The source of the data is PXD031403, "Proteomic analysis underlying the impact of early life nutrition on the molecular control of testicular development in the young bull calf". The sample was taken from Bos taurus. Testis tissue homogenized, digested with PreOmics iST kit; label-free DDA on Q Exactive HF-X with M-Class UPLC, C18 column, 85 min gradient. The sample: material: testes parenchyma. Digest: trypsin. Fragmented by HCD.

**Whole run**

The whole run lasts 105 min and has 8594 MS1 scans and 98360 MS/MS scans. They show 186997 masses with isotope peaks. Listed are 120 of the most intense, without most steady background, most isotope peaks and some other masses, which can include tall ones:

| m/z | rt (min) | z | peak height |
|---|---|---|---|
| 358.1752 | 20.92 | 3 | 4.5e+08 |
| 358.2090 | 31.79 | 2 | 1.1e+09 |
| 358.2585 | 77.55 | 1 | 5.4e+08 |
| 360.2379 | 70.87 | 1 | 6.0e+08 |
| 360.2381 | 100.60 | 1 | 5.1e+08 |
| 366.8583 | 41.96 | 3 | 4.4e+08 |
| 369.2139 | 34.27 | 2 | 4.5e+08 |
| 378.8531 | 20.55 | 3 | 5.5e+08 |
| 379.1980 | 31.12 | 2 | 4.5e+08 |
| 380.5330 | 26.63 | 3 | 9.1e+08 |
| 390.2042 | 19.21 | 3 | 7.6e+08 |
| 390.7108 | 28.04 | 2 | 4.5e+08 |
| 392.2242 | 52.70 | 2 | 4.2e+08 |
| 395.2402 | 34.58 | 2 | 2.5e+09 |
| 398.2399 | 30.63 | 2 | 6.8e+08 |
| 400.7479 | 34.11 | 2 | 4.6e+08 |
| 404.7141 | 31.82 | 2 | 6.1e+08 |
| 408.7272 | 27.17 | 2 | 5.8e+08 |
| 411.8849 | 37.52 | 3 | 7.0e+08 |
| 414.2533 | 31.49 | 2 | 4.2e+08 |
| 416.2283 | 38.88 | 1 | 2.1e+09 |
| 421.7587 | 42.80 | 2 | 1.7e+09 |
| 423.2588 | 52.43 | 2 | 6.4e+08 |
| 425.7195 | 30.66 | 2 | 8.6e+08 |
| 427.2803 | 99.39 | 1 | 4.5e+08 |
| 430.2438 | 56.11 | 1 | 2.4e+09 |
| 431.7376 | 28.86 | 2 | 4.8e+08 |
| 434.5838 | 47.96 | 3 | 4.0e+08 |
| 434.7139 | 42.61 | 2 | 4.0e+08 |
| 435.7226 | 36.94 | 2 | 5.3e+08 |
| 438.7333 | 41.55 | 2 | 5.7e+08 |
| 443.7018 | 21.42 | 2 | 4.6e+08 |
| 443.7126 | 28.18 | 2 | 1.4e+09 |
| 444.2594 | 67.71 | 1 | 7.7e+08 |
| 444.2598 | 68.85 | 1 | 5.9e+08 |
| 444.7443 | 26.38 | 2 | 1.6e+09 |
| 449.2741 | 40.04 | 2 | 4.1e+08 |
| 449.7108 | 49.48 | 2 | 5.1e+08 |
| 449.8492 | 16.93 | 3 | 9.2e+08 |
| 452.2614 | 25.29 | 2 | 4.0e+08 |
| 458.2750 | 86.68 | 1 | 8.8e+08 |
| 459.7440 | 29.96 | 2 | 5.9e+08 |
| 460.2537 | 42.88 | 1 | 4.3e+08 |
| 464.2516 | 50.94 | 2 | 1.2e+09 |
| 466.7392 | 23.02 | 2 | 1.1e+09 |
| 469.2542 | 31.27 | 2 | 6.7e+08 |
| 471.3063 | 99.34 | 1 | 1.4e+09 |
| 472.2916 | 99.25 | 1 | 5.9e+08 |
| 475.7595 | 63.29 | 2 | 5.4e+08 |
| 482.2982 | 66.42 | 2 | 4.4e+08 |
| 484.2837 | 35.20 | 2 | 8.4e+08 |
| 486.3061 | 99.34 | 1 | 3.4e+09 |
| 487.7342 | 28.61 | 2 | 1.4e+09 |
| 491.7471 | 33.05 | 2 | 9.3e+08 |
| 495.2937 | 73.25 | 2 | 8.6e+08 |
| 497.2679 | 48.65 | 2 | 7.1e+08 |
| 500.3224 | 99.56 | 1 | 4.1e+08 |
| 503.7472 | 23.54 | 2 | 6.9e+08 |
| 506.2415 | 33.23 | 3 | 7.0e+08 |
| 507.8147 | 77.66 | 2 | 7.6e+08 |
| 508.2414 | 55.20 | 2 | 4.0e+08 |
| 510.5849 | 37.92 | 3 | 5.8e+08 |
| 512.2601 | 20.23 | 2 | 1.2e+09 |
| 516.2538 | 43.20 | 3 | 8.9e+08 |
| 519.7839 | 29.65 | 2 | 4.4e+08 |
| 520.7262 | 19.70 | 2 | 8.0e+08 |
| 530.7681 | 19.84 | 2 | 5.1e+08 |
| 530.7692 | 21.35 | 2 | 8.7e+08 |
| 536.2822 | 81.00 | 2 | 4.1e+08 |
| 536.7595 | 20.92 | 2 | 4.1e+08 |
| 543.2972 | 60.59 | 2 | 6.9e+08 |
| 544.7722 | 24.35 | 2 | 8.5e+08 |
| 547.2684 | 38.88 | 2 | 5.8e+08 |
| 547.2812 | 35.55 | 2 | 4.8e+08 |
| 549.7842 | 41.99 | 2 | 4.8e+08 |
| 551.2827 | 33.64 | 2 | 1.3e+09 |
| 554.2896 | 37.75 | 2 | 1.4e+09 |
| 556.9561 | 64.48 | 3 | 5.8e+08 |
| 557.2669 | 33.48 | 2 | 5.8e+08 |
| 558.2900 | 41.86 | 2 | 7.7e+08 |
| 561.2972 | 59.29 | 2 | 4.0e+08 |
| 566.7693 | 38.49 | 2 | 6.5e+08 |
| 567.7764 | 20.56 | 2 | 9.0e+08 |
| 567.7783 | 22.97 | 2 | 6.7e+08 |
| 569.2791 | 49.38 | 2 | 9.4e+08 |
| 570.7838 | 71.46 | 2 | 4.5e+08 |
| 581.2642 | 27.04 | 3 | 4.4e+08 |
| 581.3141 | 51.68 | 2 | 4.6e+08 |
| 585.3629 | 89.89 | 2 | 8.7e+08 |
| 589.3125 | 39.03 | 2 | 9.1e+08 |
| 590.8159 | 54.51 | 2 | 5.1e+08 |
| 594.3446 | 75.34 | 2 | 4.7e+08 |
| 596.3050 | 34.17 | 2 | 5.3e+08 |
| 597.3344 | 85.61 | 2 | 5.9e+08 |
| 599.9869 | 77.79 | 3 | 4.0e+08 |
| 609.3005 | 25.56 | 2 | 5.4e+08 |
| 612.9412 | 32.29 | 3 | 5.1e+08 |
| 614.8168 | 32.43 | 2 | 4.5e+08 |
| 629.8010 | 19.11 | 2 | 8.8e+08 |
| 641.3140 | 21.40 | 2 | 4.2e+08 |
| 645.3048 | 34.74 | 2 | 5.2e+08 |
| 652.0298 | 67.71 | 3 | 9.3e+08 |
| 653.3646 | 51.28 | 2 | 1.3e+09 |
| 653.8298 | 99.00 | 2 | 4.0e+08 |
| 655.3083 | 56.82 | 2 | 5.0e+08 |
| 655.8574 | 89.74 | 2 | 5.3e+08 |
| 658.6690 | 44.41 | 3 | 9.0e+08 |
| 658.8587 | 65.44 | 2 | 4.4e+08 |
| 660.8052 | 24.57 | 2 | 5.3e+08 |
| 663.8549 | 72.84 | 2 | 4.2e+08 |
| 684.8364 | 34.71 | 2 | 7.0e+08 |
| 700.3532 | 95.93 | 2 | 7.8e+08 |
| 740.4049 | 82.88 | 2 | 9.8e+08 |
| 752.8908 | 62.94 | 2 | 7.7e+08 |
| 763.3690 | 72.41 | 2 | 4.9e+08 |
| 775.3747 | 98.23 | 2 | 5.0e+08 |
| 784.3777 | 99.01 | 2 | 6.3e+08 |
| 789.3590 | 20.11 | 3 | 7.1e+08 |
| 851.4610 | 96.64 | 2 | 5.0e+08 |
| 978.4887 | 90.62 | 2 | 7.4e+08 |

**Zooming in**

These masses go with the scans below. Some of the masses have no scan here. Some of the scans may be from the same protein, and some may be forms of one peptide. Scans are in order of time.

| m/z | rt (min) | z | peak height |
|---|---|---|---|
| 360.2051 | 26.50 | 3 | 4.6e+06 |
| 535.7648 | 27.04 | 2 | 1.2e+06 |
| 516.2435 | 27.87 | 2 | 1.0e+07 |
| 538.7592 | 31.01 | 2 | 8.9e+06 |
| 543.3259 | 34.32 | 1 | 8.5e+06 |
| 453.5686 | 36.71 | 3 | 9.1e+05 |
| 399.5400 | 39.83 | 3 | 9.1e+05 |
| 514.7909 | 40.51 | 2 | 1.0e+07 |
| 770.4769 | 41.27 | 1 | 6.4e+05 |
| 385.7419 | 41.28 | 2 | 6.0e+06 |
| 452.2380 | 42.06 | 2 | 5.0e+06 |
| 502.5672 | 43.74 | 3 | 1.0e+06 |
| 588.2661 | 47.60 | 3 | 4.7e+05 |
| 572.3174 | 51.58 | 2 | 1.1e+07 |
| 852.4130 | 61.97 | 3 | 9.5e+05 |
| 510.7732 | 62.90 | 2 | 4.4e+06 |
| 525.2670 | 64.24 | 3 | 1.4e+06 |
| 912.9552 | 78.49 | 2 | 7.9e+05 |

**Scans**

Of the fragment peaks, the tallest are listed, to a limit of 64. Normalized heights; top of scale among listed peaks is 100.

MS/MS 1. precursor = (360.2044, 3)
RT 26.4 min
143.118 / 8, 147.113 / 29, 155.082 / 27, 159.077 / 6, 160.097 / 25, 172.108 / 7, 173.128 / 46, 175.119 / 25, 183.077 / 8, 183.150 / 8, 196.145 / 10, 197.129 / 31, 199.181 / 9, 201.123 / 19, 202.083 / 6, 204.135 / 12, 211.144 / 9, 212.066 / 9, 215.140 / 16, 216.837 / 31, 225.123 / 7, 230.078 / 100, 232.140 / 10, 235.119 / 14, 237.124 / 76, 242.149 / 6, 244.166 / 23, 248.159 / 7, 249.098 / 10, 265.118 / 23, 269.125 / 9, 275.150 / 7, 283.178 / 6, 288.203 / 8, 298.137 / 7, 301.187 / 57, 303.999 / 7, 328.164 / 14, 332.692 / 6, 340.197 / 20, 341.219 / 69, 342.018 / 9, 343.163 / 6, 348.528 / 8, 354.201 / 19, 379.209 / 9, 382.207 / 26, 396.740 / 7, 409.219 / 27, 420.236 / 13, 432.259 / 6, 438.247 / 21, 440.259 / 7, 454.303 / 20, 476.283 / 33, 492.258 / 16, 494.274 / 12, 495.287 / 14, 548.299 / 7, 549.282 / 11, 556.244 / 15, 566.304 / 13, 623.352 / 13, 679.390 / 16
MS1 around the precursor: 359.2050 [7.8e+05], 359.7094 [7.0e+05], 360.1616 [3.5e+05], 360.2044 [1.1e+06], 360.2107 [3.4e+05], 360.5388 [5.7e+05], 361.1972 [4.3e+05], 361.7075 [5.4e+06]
Ranking:
1. QASLLQHPGK (confidence 99%)
Ions assigned: y_1 (147.113), y_2 (204.135), y_3 (301.187), y_4 (438.247), y_5 (566.304), y_6 (679.390), y_6^2 (340.197), y_7^2 (396.740), y_8^2 (440.259), y_3-H2O (283.178), y_4-H2O (420.236), y_5-NH3 (549.282), b_2-NH3 (183.077), b_3-H2O (269.125), b_4-H2O (382.207), b_6-H2O (623.352), a_2 (172.108), precursor-H2O^3 (354.201), internal LQH (379.209)

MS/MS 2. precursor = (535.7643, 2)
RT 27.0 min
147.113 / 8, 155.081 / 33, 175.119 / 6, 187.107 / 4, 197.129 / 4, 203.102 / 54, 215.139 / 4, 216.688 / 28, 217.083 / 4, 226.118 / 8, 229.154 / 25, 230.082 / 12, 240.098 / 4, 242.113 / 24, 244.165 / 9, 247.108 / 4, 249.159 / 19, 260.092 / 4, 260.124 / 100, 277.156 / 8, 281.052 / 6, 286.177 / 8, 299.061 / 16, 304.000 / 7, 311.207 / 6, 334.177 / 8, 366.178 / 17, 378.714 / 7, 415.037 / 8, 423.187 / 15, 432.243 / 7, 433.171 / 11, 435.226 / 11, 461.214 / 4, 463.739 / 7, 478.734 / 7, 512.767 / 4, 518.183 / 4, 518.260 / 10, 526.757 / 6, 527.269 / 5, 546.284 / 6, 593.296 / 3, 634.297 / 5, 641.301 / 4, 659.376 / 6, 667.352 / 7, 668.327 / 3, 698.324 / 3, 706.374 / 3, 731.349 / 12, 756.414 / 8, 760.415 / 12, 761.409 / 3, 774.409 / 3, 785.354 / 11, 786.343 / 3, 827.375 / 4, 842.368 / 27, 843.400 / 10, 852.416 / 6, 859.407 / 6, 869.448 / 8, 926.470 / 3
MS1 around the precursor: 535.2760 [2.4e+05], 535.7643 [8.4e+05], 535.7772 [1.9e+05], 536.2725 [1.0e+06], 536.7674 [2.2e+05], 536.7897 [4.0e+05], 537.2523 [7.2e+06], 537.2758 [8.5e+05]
Ranking:
1. SGGPSRDQGPL (confidence 90%)
Ions assigned: y_2 (229.154), y_3 (286.177), y_8 (869.448), y_8^2 (435.226), y_9 (926.470), y_9^2 (463.739), b_8 (785.354), b_9 (842.368), y_6-H2O (667.352), y_6-H2O^2 (334.177), y_8-NH3 (852.416), b_10-H2O^2 (461.214), precursor-H2O^2 (526.757)

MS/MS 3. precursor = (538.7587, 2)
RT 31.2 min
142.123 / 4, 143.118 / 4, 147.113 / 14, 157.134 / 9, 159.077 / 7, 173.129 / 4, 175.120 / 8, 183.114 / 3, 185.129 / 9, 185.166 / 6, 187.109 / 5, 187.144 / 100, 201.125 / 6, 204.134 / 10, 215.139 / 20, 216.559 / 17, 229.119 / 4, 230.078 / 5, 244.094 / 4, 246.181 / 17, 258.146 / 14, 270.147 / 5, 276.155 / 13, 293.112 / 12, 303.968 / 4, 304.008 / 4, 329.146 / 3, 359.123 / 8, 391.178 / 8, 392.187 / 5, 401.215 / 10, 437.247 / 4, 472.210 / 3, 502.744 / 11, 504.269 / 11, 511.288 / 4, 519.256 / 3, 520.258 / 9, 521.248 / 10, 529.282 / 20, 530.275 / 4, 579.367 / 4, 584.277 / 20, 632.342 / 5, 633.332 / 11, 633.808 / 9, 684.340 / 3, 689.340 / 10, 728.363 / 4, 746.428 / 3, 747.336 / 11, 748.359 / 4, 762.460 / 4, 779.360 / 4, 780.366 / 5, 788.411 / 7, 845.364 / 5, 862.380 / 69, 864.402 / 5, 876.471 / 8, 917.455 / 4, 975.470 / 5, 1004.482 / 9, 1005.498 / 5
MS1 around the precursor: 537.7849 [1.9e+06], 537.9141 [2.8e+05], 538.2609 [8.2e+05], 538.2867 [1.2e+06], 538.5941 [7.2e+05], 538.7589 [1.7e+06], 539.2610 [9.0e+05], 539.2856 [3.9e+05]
Ranking:
1. TLDNELDEK (confidence 99%)
Ions assigned: y_1 (147.113), y_2 (276.155), y_3 (391.178), y_4 (504.269), y_7 (862.380), y_8 (975.470), b_2 (215.139), y_2-H2O (258.146), y_7-NH3 (845.364), a_2 (187.144), internal LD-CO (201.125), internal LD (229.119), internal DN (230.078), internal NE (244.094), internal DNE (359.123)

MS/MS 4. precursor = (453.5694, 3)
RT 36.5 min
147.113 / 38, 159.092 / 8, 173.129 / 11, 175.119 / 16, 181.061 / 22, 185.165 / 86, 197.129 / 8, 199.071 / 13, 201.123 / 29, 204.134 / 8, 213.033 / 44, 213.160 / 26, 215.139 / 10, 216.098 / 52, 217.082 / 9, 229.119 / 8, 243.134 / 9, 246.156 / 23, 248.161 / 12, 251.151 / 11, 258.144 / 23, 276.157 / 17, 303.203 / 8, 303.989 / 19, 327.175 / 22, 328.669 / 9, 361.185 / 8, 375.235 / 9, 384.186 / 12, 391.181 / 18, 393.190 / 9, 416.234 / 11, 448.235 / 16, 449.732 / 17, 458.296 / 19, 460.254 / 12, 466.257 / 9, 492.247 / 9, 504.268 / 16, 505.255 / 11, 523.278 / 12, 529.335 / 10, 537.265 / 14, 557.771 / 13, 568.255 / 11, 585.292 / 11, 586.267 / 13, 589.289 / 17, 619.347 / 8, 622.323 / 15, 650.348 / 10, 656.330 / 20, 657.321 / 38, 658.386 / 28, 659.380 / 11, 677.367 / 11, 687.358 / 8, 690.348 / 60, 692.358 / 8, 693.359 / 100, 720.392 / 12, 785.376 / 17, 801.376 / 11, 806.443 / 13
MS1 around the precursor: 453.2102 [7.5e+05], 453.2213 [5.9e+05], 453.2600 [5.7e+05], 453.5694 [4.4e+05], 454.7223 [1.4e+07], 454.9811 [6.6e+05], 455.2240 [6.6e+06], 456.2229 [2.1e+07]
Ranking:
1. IREEEIEVDAR (confidence 90%)
Ions assigned: y_1 (175.119), y_2 (246.156), y_3 (361.185), y_4 (460.254), y_5 (589.289), b_5 (657.321)
Probably mixed in: NESELEAHLC[Carbamidomethyl]R (3+), giving y_3 (448.235), y_4 (585.292), y_5 (656.330), y_6 (785.376)

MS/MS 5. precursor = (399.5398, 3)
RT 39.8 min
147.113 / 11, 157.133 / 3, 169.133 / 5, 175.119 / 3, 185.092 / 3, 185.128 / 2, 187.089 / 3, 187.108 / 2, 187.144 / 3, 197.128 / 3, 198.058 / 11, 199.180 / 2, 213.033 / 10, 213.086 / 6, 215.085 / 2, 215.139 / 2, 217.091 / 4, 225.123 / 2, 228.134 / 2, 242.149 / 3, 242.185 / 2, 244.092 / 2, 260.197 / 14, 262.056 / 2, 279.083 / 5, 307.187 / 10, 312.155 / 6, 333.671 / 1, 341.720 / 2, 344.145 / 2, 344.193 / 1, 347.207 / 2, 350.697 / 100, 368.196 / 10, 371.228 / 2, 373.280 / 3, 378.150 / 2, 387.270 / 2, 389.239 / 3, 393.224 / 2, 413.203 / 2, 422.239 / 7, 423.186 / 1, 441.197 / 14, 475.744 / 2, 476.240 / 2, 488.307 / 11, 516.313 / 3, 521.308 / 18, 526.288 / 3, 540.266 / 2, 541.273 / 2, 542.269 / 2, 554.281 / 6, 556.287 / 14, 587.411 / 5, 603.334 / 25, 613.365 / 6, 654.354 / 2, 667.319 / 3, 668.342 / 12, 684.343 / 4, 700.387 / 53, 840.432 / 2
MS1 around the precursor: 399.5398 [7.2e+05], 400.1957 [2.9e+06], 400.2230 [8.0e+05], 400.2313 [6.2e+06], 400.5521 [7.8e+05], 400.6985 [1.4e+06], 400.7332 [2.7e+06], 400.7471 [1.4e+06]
Ranking:
1. LDQWLEQHK (confidence 90%)
Ions assigned: y_1 (147.113), y_4 (541.273), y_5 (654.354), y_6 (840.432), y_8^2 (542.269), y_7-H2O^2 (475.744), y_7-NH3^2 (476.240)
Probably mixed in: VPDVELK (2+), giving b_2 (197.128), y_2 (260.197), b_3 (312.155), y_3 (389.239), y_4 (488.307), b_5 (540.266), y_5 (603.334), y_6 (700.387)

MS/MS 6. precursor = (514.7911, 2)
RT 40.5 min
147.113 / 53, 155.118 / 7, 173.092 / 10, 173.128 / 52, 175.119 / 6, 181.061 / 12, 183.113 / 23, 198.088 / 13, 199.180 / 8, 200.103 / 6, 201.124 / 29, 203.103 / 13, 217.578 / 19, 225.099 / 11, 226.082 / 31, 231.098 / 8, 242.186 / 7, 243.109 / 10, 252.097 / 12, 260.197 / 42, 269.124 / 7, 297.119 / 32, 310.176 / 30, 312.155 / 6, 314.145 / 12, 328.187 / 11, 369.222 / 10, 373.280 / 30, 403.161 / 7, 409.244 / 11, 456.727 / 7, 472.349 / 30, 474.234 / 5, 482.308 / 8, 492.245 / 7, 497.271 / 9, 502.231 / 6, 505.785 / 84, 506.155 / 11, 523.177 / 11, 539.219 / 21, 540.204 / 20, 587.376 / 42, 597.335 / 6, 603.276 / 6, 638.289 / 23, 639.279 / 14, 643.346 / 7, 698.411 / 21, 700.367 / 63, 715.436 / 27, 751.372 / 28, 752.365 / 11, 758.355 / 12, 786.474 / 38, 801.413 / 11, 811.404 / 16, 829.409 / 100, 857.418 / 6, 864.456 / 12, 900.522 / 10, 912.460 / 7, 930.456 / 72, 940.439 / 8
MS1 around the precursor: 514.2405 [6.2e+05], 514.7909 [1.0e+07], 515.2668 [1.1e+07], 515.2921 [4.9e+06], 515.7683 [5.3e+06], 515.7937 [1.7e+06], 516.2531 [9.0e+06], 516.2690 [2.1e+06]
Ranking:
1. QNAQDVLLK (confidence 99%)
Ions assigned: y_1 (147.113), y_2 (260.197), y_3 (373.280), y_4 (472.349), y_5 (587.376), y_6 (715.436), y_7 (786.474), y_8 (900.522), b_2 (243.109), b_3 (314.145), y_2-H2O (242.186), y_6-NH3 (698.411), b_2-H2O (225.099), b_2-NH3 (226.082), b_3-NH3 (297.119), b_5-H2O (539.219), b_5-NH3 (540.204), b_6-H2O (638.289), b_6-NH3 (639.279), b_7-H2O (751.372), b_8-H2O (864.456), precursor-H2O^2 (505.785), internal AQ (200.103), internal DVL (328.187)
Probably mixed in: VTEGSFVYK (2+), giving b_2 (201.124), y_2 (310.176), y_3 (409.244), y_5 (643.346), y_6 (700.367), y_7 (829.409), y_8 (930.456)

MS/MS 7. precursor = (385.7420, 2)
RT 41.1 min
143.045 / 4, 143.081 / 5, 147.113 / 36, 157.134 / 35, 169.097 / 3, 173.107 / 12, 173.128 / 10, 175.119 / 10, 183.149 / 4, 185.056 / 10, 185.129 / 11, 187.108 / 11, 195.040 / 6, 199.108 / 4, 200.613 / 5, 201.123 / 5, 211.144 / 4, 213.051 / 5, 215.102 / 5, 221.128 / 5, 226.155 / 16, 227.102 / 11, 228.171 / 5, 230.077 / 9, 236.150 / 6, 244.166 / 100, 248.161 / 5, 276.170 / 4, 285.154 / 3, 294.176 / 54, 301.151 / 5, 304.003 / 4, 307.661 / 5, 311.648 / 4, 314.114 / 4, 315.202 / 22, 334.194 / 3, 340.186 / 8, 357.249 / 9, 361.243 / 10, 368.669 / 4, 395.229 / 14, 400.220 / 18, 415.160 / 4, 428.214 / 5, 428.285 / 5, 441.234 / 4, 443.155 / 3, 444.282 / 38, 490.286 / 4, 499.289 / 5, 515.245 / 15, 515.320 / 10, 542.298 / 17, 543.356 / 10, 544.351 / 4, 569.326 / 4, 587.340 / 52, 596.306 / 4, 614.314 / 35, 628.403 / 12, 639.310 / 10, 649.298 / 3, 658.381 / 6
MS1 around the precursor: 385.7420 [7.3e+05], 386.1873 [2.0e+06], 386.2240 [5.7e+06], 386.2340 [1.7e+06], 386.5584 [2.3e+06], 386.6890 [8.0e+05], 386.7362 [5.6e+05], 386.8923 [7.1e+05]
Ranking:
1. AALSLPAK (confidence 85%)
Ions assigned: y_1 (147.113), y_3 (315.202), y_4 (428.285), y_5 (515.320), y_6 (628.403), b_2 (143.081), y_2-NH3 (201.123), a_3 (228.171)
Probably mixed in: VKGDVDVSLPK (3+), giving y_2 (244.166), y_3 (357.249), b_4 (400.220), y_4 (444.282), b_5 (499.289), b_6 (614.314), y_6 (658.381)

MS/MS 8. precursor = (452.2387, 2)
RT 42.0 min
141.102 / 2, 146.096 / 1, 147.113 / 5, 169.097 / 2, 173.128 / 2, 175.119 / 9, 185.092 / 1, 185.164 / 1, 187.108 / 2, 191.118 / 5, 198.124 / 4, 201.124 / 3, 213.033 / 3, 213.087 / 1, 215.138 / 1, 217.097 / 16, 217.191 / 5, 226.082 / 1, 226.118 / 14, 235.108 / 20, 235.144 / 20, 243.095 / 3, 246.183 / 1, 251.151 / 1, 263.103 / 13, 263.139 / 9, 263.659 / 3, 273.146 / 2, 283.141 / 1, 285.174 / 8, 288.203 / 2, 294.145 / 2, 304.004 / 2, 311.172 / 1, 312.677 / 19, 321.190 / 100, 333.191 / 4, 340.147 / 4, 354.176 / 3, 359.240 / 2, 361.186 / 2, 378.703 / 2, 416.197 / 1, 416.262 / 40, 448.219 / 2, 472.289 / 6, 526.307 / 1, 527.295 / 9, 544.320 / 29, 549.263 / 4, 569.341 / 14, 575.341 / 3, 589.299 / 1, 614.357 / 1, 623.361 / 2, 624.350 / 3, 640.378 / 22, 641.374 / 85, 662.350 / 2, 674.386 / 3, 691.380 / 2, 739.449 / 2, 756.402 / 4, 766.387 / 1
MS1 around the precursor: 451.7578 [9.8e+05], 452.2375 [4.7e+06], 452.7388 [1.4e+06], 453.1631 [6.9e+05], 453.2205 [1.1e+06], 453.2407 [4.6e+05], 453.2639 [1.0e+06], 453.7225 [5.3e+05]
Ranking:
1. FDPQGALR (confidence 99%)
Ions assigned: y_1 (175.119), y_2 (288.203), y_3 (359.240), y_4 (416.262), y_5 (544.320), y_6 (641.374), y_6^2 (321.190), y_7 (756.402), y_7^2 (378.703), b_2 (263.103), y_5-NH3 (527.295), y_6-NH3 (624.350), y_6-NH3^2 (312.677), a_2 (235.108), internal DP-CO (185.092), internal PQ-CO (198.124), internal DP (213.087), internal PQ (226.118), internal PQG (283.141), internal PQGA (354.176)
Probably mixed in: YVAPPSLR (2+), giving b_2 (263.139), y_4 (472.289), y_5 (569.341), y_6 (640.378), y_7 (739.449)

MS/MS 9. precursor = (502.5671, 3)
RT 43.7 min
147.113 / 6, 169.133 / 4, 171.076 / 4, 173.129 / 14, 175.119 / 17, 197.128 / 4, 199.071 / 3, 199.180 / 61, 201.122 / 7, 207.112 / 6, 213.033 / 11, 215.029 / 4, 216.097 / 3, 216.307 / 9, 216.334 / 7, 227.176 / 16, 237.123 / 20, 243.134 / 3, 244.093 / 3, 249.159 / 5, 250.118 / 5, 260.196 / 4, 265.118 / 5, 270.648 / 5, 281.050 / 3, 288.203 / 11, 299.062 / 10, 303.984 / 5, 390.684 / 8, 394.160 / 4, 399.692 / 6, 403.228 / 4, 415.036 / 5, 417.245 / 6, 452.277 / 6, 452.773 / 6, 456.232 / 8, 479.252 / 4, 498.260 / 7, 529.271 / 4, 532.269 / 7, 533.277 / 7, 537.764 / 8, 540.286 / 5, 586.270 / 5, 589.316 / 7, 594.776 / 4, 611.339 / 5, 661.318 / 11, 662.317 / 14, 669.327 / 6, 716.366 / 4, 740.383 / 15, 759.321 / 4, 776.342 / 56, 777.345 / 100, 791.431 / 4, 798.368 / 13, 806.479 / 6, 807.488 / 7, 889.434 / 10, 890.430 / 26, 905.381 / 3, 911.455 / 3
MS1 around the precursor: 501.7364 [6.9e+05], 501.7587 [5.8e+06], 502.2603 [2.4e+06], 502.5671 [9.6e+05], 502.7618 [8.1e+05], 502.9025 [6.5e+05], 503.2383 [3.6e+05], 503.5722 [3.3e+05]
Ranking:
1. ESTNYIEEHIDR (confidence 90%)
Ions assigned: y_1 (175.119), y_3 (403.228), y_4 (540.286), y_4^2 (270.648), y_5 (669.327), y_6 (798.368), y_6^2 (399.692), y_7 (911.455), y_7^2 (456.232), y_8^2 (537.764), y_9^2 (594.776), y_6-H2O^2 (390.684), y_9-NH3^2 (586.270), b_2-H2O (199.071)
Probably mixed in: LLDEDEIR (2+), giving b_2 (227.176), y_2 (288.203), y_3 (417.245), y_4 (532.269), y_5 (661.318), y_6 (776.342)

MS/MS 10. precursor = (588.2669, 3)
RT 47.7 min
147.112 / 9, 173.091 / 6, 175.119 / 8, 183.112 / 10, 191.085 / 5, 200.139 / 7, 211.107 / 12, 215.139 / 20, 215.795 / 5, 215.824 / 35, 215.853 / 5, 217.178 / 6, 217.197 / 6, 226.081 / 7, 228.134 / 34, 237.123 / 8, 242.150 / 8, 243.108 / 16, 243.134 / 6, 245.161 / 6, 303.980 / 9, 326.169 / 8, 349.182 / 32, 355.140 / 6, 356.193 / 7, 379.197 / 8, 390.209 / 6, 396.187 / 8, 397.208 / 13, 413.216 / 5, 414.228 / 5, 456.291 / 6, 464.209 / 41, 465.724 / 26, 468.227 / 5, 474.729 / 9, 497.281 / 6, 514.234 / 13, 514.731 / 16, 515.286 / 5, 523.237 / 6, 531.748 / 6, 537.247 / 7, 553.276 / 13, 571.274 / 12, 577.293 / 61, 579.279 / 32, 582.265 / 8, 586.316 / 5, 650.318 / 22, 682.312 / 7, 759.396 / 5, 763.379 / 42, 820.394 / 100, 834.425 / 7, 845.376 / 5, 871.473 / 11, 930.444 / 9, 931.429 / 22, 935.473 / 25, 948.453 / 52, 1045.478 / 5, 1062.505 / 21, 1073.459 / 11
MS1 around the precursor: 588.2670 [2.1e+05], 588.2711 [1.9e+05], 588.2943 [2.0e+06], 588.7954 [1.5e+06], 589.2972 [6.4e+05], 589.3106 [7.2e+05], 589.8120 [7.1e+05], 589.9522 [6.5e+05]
Ranking: no confident match
Several fragments fit a peptide of similar m/z: INQGWLDSSR (2+), giving y_1 (175.119), b_2 (228.134), y_3 (349.182), b_3 (356.193), b_4 (413.216), y_4 (464.209), y_5 (577.293), y_6 (763.379), y_7 (820.394), y_8 (948.453)

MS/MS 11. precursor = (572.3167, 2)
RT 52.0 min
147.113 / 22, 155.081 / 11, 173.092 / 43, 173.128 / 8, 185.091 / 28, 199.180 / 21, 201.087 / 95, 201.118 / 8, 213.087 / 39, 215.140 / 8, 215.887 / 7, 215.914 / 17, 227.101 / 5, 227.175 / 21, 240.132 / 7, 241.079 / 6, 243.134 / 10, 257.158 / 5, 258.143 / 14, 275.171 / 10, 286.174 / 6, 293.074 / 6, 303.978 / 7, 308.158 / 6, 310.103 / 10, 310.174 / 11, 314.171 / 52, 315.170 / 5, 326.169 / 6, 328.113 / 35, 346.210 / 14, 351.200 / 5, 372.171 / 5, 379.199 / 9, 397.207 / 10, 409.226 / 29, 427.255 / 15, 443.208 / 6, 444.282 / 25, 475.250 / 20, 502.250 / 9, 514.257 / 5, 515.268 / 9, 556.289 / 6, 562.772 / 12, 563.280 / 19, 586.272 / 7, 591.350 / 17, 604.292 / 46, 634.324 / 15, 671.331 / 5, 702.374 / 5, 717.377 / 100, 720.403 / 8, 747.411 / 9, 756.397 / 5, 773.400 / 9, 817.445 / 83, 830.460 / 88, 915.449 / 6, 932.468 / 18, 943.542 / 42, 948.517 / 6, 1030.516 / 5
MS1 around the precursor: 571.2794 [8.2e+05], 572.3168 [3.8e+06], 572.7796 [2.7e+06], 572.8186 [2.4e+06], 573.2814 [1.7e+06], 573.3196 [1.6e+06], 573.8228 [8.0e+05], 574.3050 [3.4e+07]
Ranking:
1. AEILLEEAQK (confidence 99%)
Ions assigned: y_1 (147.113), y_2 (275.171), y_3 (346.210), y_4 (475.250), y_5 (604.292), y_6 (717.377), y_7 (830.460), y_8 (943.542), b_2 (201.087), b_3 (314.171), b_4 (427.255), y_2-H2O (257.158), y_2-NH3 (258.143), a_2 (173.092), a_3 (286.174), internal IL-CO (199.180), internal EI-CO (215.140), internal IL (227.175), internal EI (243.134)
Probably mixed in: DPDPEFPTVK (2+), giving b_2 (213.087), b_3 (328.113), y_4 (444.282), y_5 (591.350), y_7 (817.445), y_8 (932.468)

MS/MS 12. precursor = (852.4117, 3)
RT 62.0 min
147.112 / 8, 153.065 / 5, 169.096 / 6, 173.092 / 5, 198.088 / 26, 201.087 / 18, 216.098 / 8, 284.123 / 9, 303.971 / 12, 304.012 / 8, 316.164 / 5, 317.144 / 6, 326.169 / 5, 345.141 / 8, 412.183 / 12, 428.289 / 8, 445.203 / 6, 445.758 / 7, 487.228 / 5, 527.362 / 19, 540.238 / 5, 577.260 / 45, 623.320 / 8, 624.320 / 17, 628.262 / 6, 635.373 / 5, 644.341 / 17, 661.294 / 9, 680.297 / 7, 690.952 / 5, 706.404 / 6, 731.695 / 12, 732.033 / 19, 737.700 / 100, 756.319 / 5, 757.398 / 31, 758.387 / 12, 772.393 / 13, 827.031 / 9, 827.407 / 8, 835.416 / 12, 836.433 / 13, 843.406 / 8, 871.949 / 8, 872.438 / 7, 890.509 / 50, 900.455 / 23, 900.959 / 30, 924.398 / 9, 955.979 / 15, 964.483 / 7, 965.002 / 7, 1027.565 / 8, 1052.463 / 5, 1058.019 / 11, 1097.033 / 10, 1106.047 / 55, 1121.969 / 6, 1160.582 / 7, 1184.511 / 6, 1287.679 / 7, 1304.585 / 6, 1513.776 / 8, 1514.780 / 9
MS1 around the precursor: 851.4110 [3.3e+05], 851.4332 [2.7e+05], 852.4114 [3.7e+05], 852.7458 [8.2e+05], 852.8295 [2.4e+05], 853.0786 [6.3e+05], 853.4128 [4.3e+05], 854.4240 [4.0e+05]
Ranking:
1. GSAEPGEQGAGTPEPYHPTLGIYAR (confidence 90%)
Ions assigned: y_8 (890.509), y_8^2 (445.758), y_9 (1027.565), y_11 (1287.679), y_11^2 (644.341), y_13 (1513.776), y_13^2 (757.398), y_15^2 (836.433), y_16^2 (871.949), y_17^2 (900.455), y_18^2 (964.483), y_21^2 (1106.047), b_3 (216.098), b_4 (345.141), b_7 (628.262), b_8 (756.319), y_15-H2O^2 (827.407), y_18-NH3^2 (955.979), y_21-H2O^2 (1097.033), b_3-H2O (198.088), a_4 (317.144), internal EPG (284.123), internal PGEQ (412.183), internal PGEQGA (540.238), y_17^2 iso1 (900.959), y_13 iso1 (1514.780)

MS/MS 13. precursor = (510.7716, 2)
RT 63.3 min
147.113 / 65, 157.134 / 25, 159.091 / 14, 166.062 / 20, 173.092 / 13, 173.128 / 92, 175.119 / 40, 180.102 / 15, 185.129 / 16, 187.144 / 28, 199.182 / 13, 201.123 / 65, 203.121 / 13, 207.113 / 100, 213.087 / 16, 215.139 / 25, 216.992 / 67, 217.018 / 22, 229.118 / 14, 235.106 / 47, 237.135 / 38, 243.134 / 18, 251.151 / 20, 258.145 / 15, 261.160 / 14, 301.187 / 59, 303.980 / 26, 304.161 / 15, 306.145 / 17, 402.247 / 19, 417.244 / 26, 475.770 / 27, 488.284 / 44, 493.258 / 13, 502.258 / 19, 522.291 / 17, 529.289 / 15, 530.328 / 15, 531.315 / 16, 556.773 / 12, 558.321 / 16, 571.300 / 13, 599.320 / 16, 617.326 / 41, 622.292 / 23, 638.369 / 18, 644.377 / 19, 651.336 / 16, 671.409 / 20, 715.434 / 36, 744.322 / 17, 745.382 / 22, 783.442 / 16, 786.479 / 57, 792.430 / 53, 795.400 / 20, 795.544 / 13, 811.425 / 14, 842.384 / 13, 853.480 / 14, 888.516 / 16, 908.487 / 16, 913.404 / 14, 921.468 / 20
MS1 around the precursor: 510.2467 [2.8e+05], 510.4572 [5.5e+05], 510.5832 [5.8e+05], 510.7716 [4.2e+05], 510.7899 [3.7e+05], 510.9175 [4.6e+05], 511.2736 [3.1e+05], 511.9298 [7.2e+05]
Ranking:
1. VEDFILER (confidence 99%)
Ions assigned: y_1 (175.119), y_2 (304.161), y_3 (417.244), y_4 (530.328), y_6 (792.430), y_7 (921.468), b_2 (229.118), a_2 (201.123), precursor-NH3^2 (502.258)
Probably mixed in: VGGHAAEYGAEALER (3+), giving y_4 (488.284), y_5 (617.326), b_7 (622.292), y_7 (745.382), b_9 (842.384)

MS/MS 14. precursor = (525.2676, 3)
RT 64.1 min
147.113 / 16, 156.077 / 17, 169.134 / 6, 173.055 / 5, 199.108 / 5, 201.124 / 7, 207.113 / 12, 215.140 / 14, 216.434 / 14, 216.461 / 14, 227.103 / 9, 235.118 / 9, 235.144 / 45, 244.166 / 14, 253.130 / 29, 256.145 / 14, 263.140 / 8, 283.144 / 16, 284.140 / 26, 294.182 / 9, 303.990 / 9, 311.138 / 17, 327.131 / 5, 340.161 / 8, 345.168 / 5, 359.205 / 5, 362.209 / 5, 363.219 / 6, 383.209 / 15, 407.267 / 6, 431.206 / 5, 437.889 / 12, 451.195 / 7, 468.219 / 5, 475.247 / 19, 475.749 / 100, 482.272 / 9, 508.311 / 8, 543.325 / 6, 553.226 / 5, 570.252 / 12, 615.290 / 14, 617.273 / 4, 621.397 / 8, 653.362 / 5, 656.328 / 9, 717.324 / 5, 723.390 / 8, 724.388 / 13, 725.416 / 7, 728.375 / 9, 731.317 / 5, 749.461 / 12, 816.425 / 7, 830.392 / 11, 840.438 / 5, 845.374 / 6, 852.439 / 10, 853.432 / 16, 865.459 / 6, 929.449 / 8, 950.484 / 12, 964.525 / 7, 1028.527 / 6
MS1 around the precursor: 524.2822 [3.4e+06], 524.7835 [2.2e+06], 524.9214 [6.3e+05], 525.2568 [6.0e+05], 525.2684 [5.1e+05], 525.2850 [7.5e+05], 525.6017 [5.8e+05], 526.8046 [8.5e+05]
Ranking:
1. YVPWVVVNGEHM[Oxidation]K (confidence 99%)
Ions assigned: y_1 (147.113), y_3 (431.206), y_5 (617.273), y_6 (731.317), y_7 (830.392), y_8 (929.449), y_9 (1028.527), y_11^2 (656.328), y_11^3 (437.889), b_2 (263.140), y_8-CH4SO (865.459), y_9-CH4SO (964.525), a_2 (235.144)

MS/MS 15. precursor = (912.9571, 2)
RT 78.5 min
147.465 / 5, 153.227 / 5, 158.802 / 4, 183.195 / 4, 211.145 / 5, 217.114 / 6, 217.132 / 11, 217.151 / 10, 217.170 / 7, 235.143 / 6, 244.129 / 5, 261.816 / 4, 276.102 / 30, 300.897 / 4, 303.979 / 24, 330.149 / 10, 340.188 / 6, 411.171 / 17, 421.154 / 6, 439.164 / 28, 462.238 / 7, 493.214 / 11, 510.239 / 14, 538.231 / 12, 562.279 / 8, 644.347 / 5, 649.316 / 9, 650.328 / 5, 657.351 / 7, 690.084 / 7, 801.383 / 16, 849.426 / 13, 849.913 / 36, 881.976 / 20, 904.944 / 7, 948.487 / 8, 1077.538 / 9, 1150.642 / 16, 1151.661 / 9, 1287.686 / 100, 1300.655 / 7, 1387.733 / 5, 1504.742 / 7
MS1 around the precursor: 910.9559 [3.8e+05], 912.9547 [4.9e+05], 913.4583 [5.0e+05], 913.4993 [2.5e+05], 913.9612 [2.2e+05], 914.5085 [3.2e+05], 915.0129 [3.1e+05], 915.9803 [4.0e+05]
Ranking:
1. SGMYVPIEVTVSTQEGK (confidence 99%)
Ions assigned: y_5 (562.279), y_6 (649.316), y_8 (849.426), y_9 (948.487), y_12 (1287.686), y_12^2 (644.347), b_3 (276.102), b_4 (439.164), b_5 (538.231), b_10 (1077.538), b_4-H2O (421.154), a_4 (411.171), a_5 (510.239), internal PI (211.145), internal PIE (340.188)

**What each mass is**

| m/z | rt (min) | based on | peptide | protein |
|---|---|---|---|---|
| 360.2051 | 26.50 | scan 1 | QASLLQHPGK | NOLC1 |
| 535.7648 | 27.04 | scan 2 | SGGPSRDQGPL | a variant or close relative of DQA |
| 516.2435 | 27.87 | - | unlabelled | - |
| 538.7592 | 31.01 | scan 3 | TLDNELDEK | LAMB1 |
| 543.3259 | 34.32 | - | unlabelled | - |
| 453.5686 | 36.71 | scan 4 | IREEEIEVDAR | NOLC1 |
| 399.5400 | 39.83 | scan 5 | LDQWLEQHK | NMRAL1 |
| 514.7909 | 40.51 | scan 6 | QNAQDVLLK | LAMB1 |
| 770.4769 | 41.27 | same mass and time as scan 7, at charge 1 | AALSLPAK | NOLC1 |
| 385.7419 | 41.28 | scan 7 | AALSLPAK | NOLC1 |
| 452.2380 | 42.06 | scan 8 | FDPQGALR | DQA |
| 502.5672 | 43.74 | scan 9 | ESTNYIEEHIDR | VPS33B |
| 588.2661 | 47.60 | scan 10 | unlabelled | - |
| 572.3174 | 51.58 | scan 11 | AEILLEEAQK | LAMB1 |
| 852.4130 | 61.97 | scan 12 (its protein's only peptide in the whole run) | GSAEPGEQGAGTPEPYHPTLGIYAR | LHFPL2 (rests on one peptide) |
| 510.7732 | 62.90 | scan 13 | VEDFILER | LAMB1 |
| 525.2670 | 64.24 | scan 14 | YVPWVVVNGEHM[Oxidation]K | IFI30 |
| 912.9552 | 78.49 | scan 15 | SGMYVPIEVTVSTQEGK | GGCT |

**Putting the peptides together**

- Scans 1, 4 and 7: 3 peptides of Nucleolar and coiled-body phosphoprotein 1 (NOLC1, A0A3Q1MIW9). These scans cover residues 170-179, 518-525 and 692-702 of its 763 residues.
- Scans 2 and 8: 2 peptides of DQA protein (DQA, Q95109) or of its close relatives.
- Scans 3, 6, 11 and 13: 4 peptides of Laminin subunit beta-1 (LAMB1, F1MNT4). These scans cover residues 1356-1363, 1477-1485, 1571-1580 and 1689-1697 of its 1786 residues.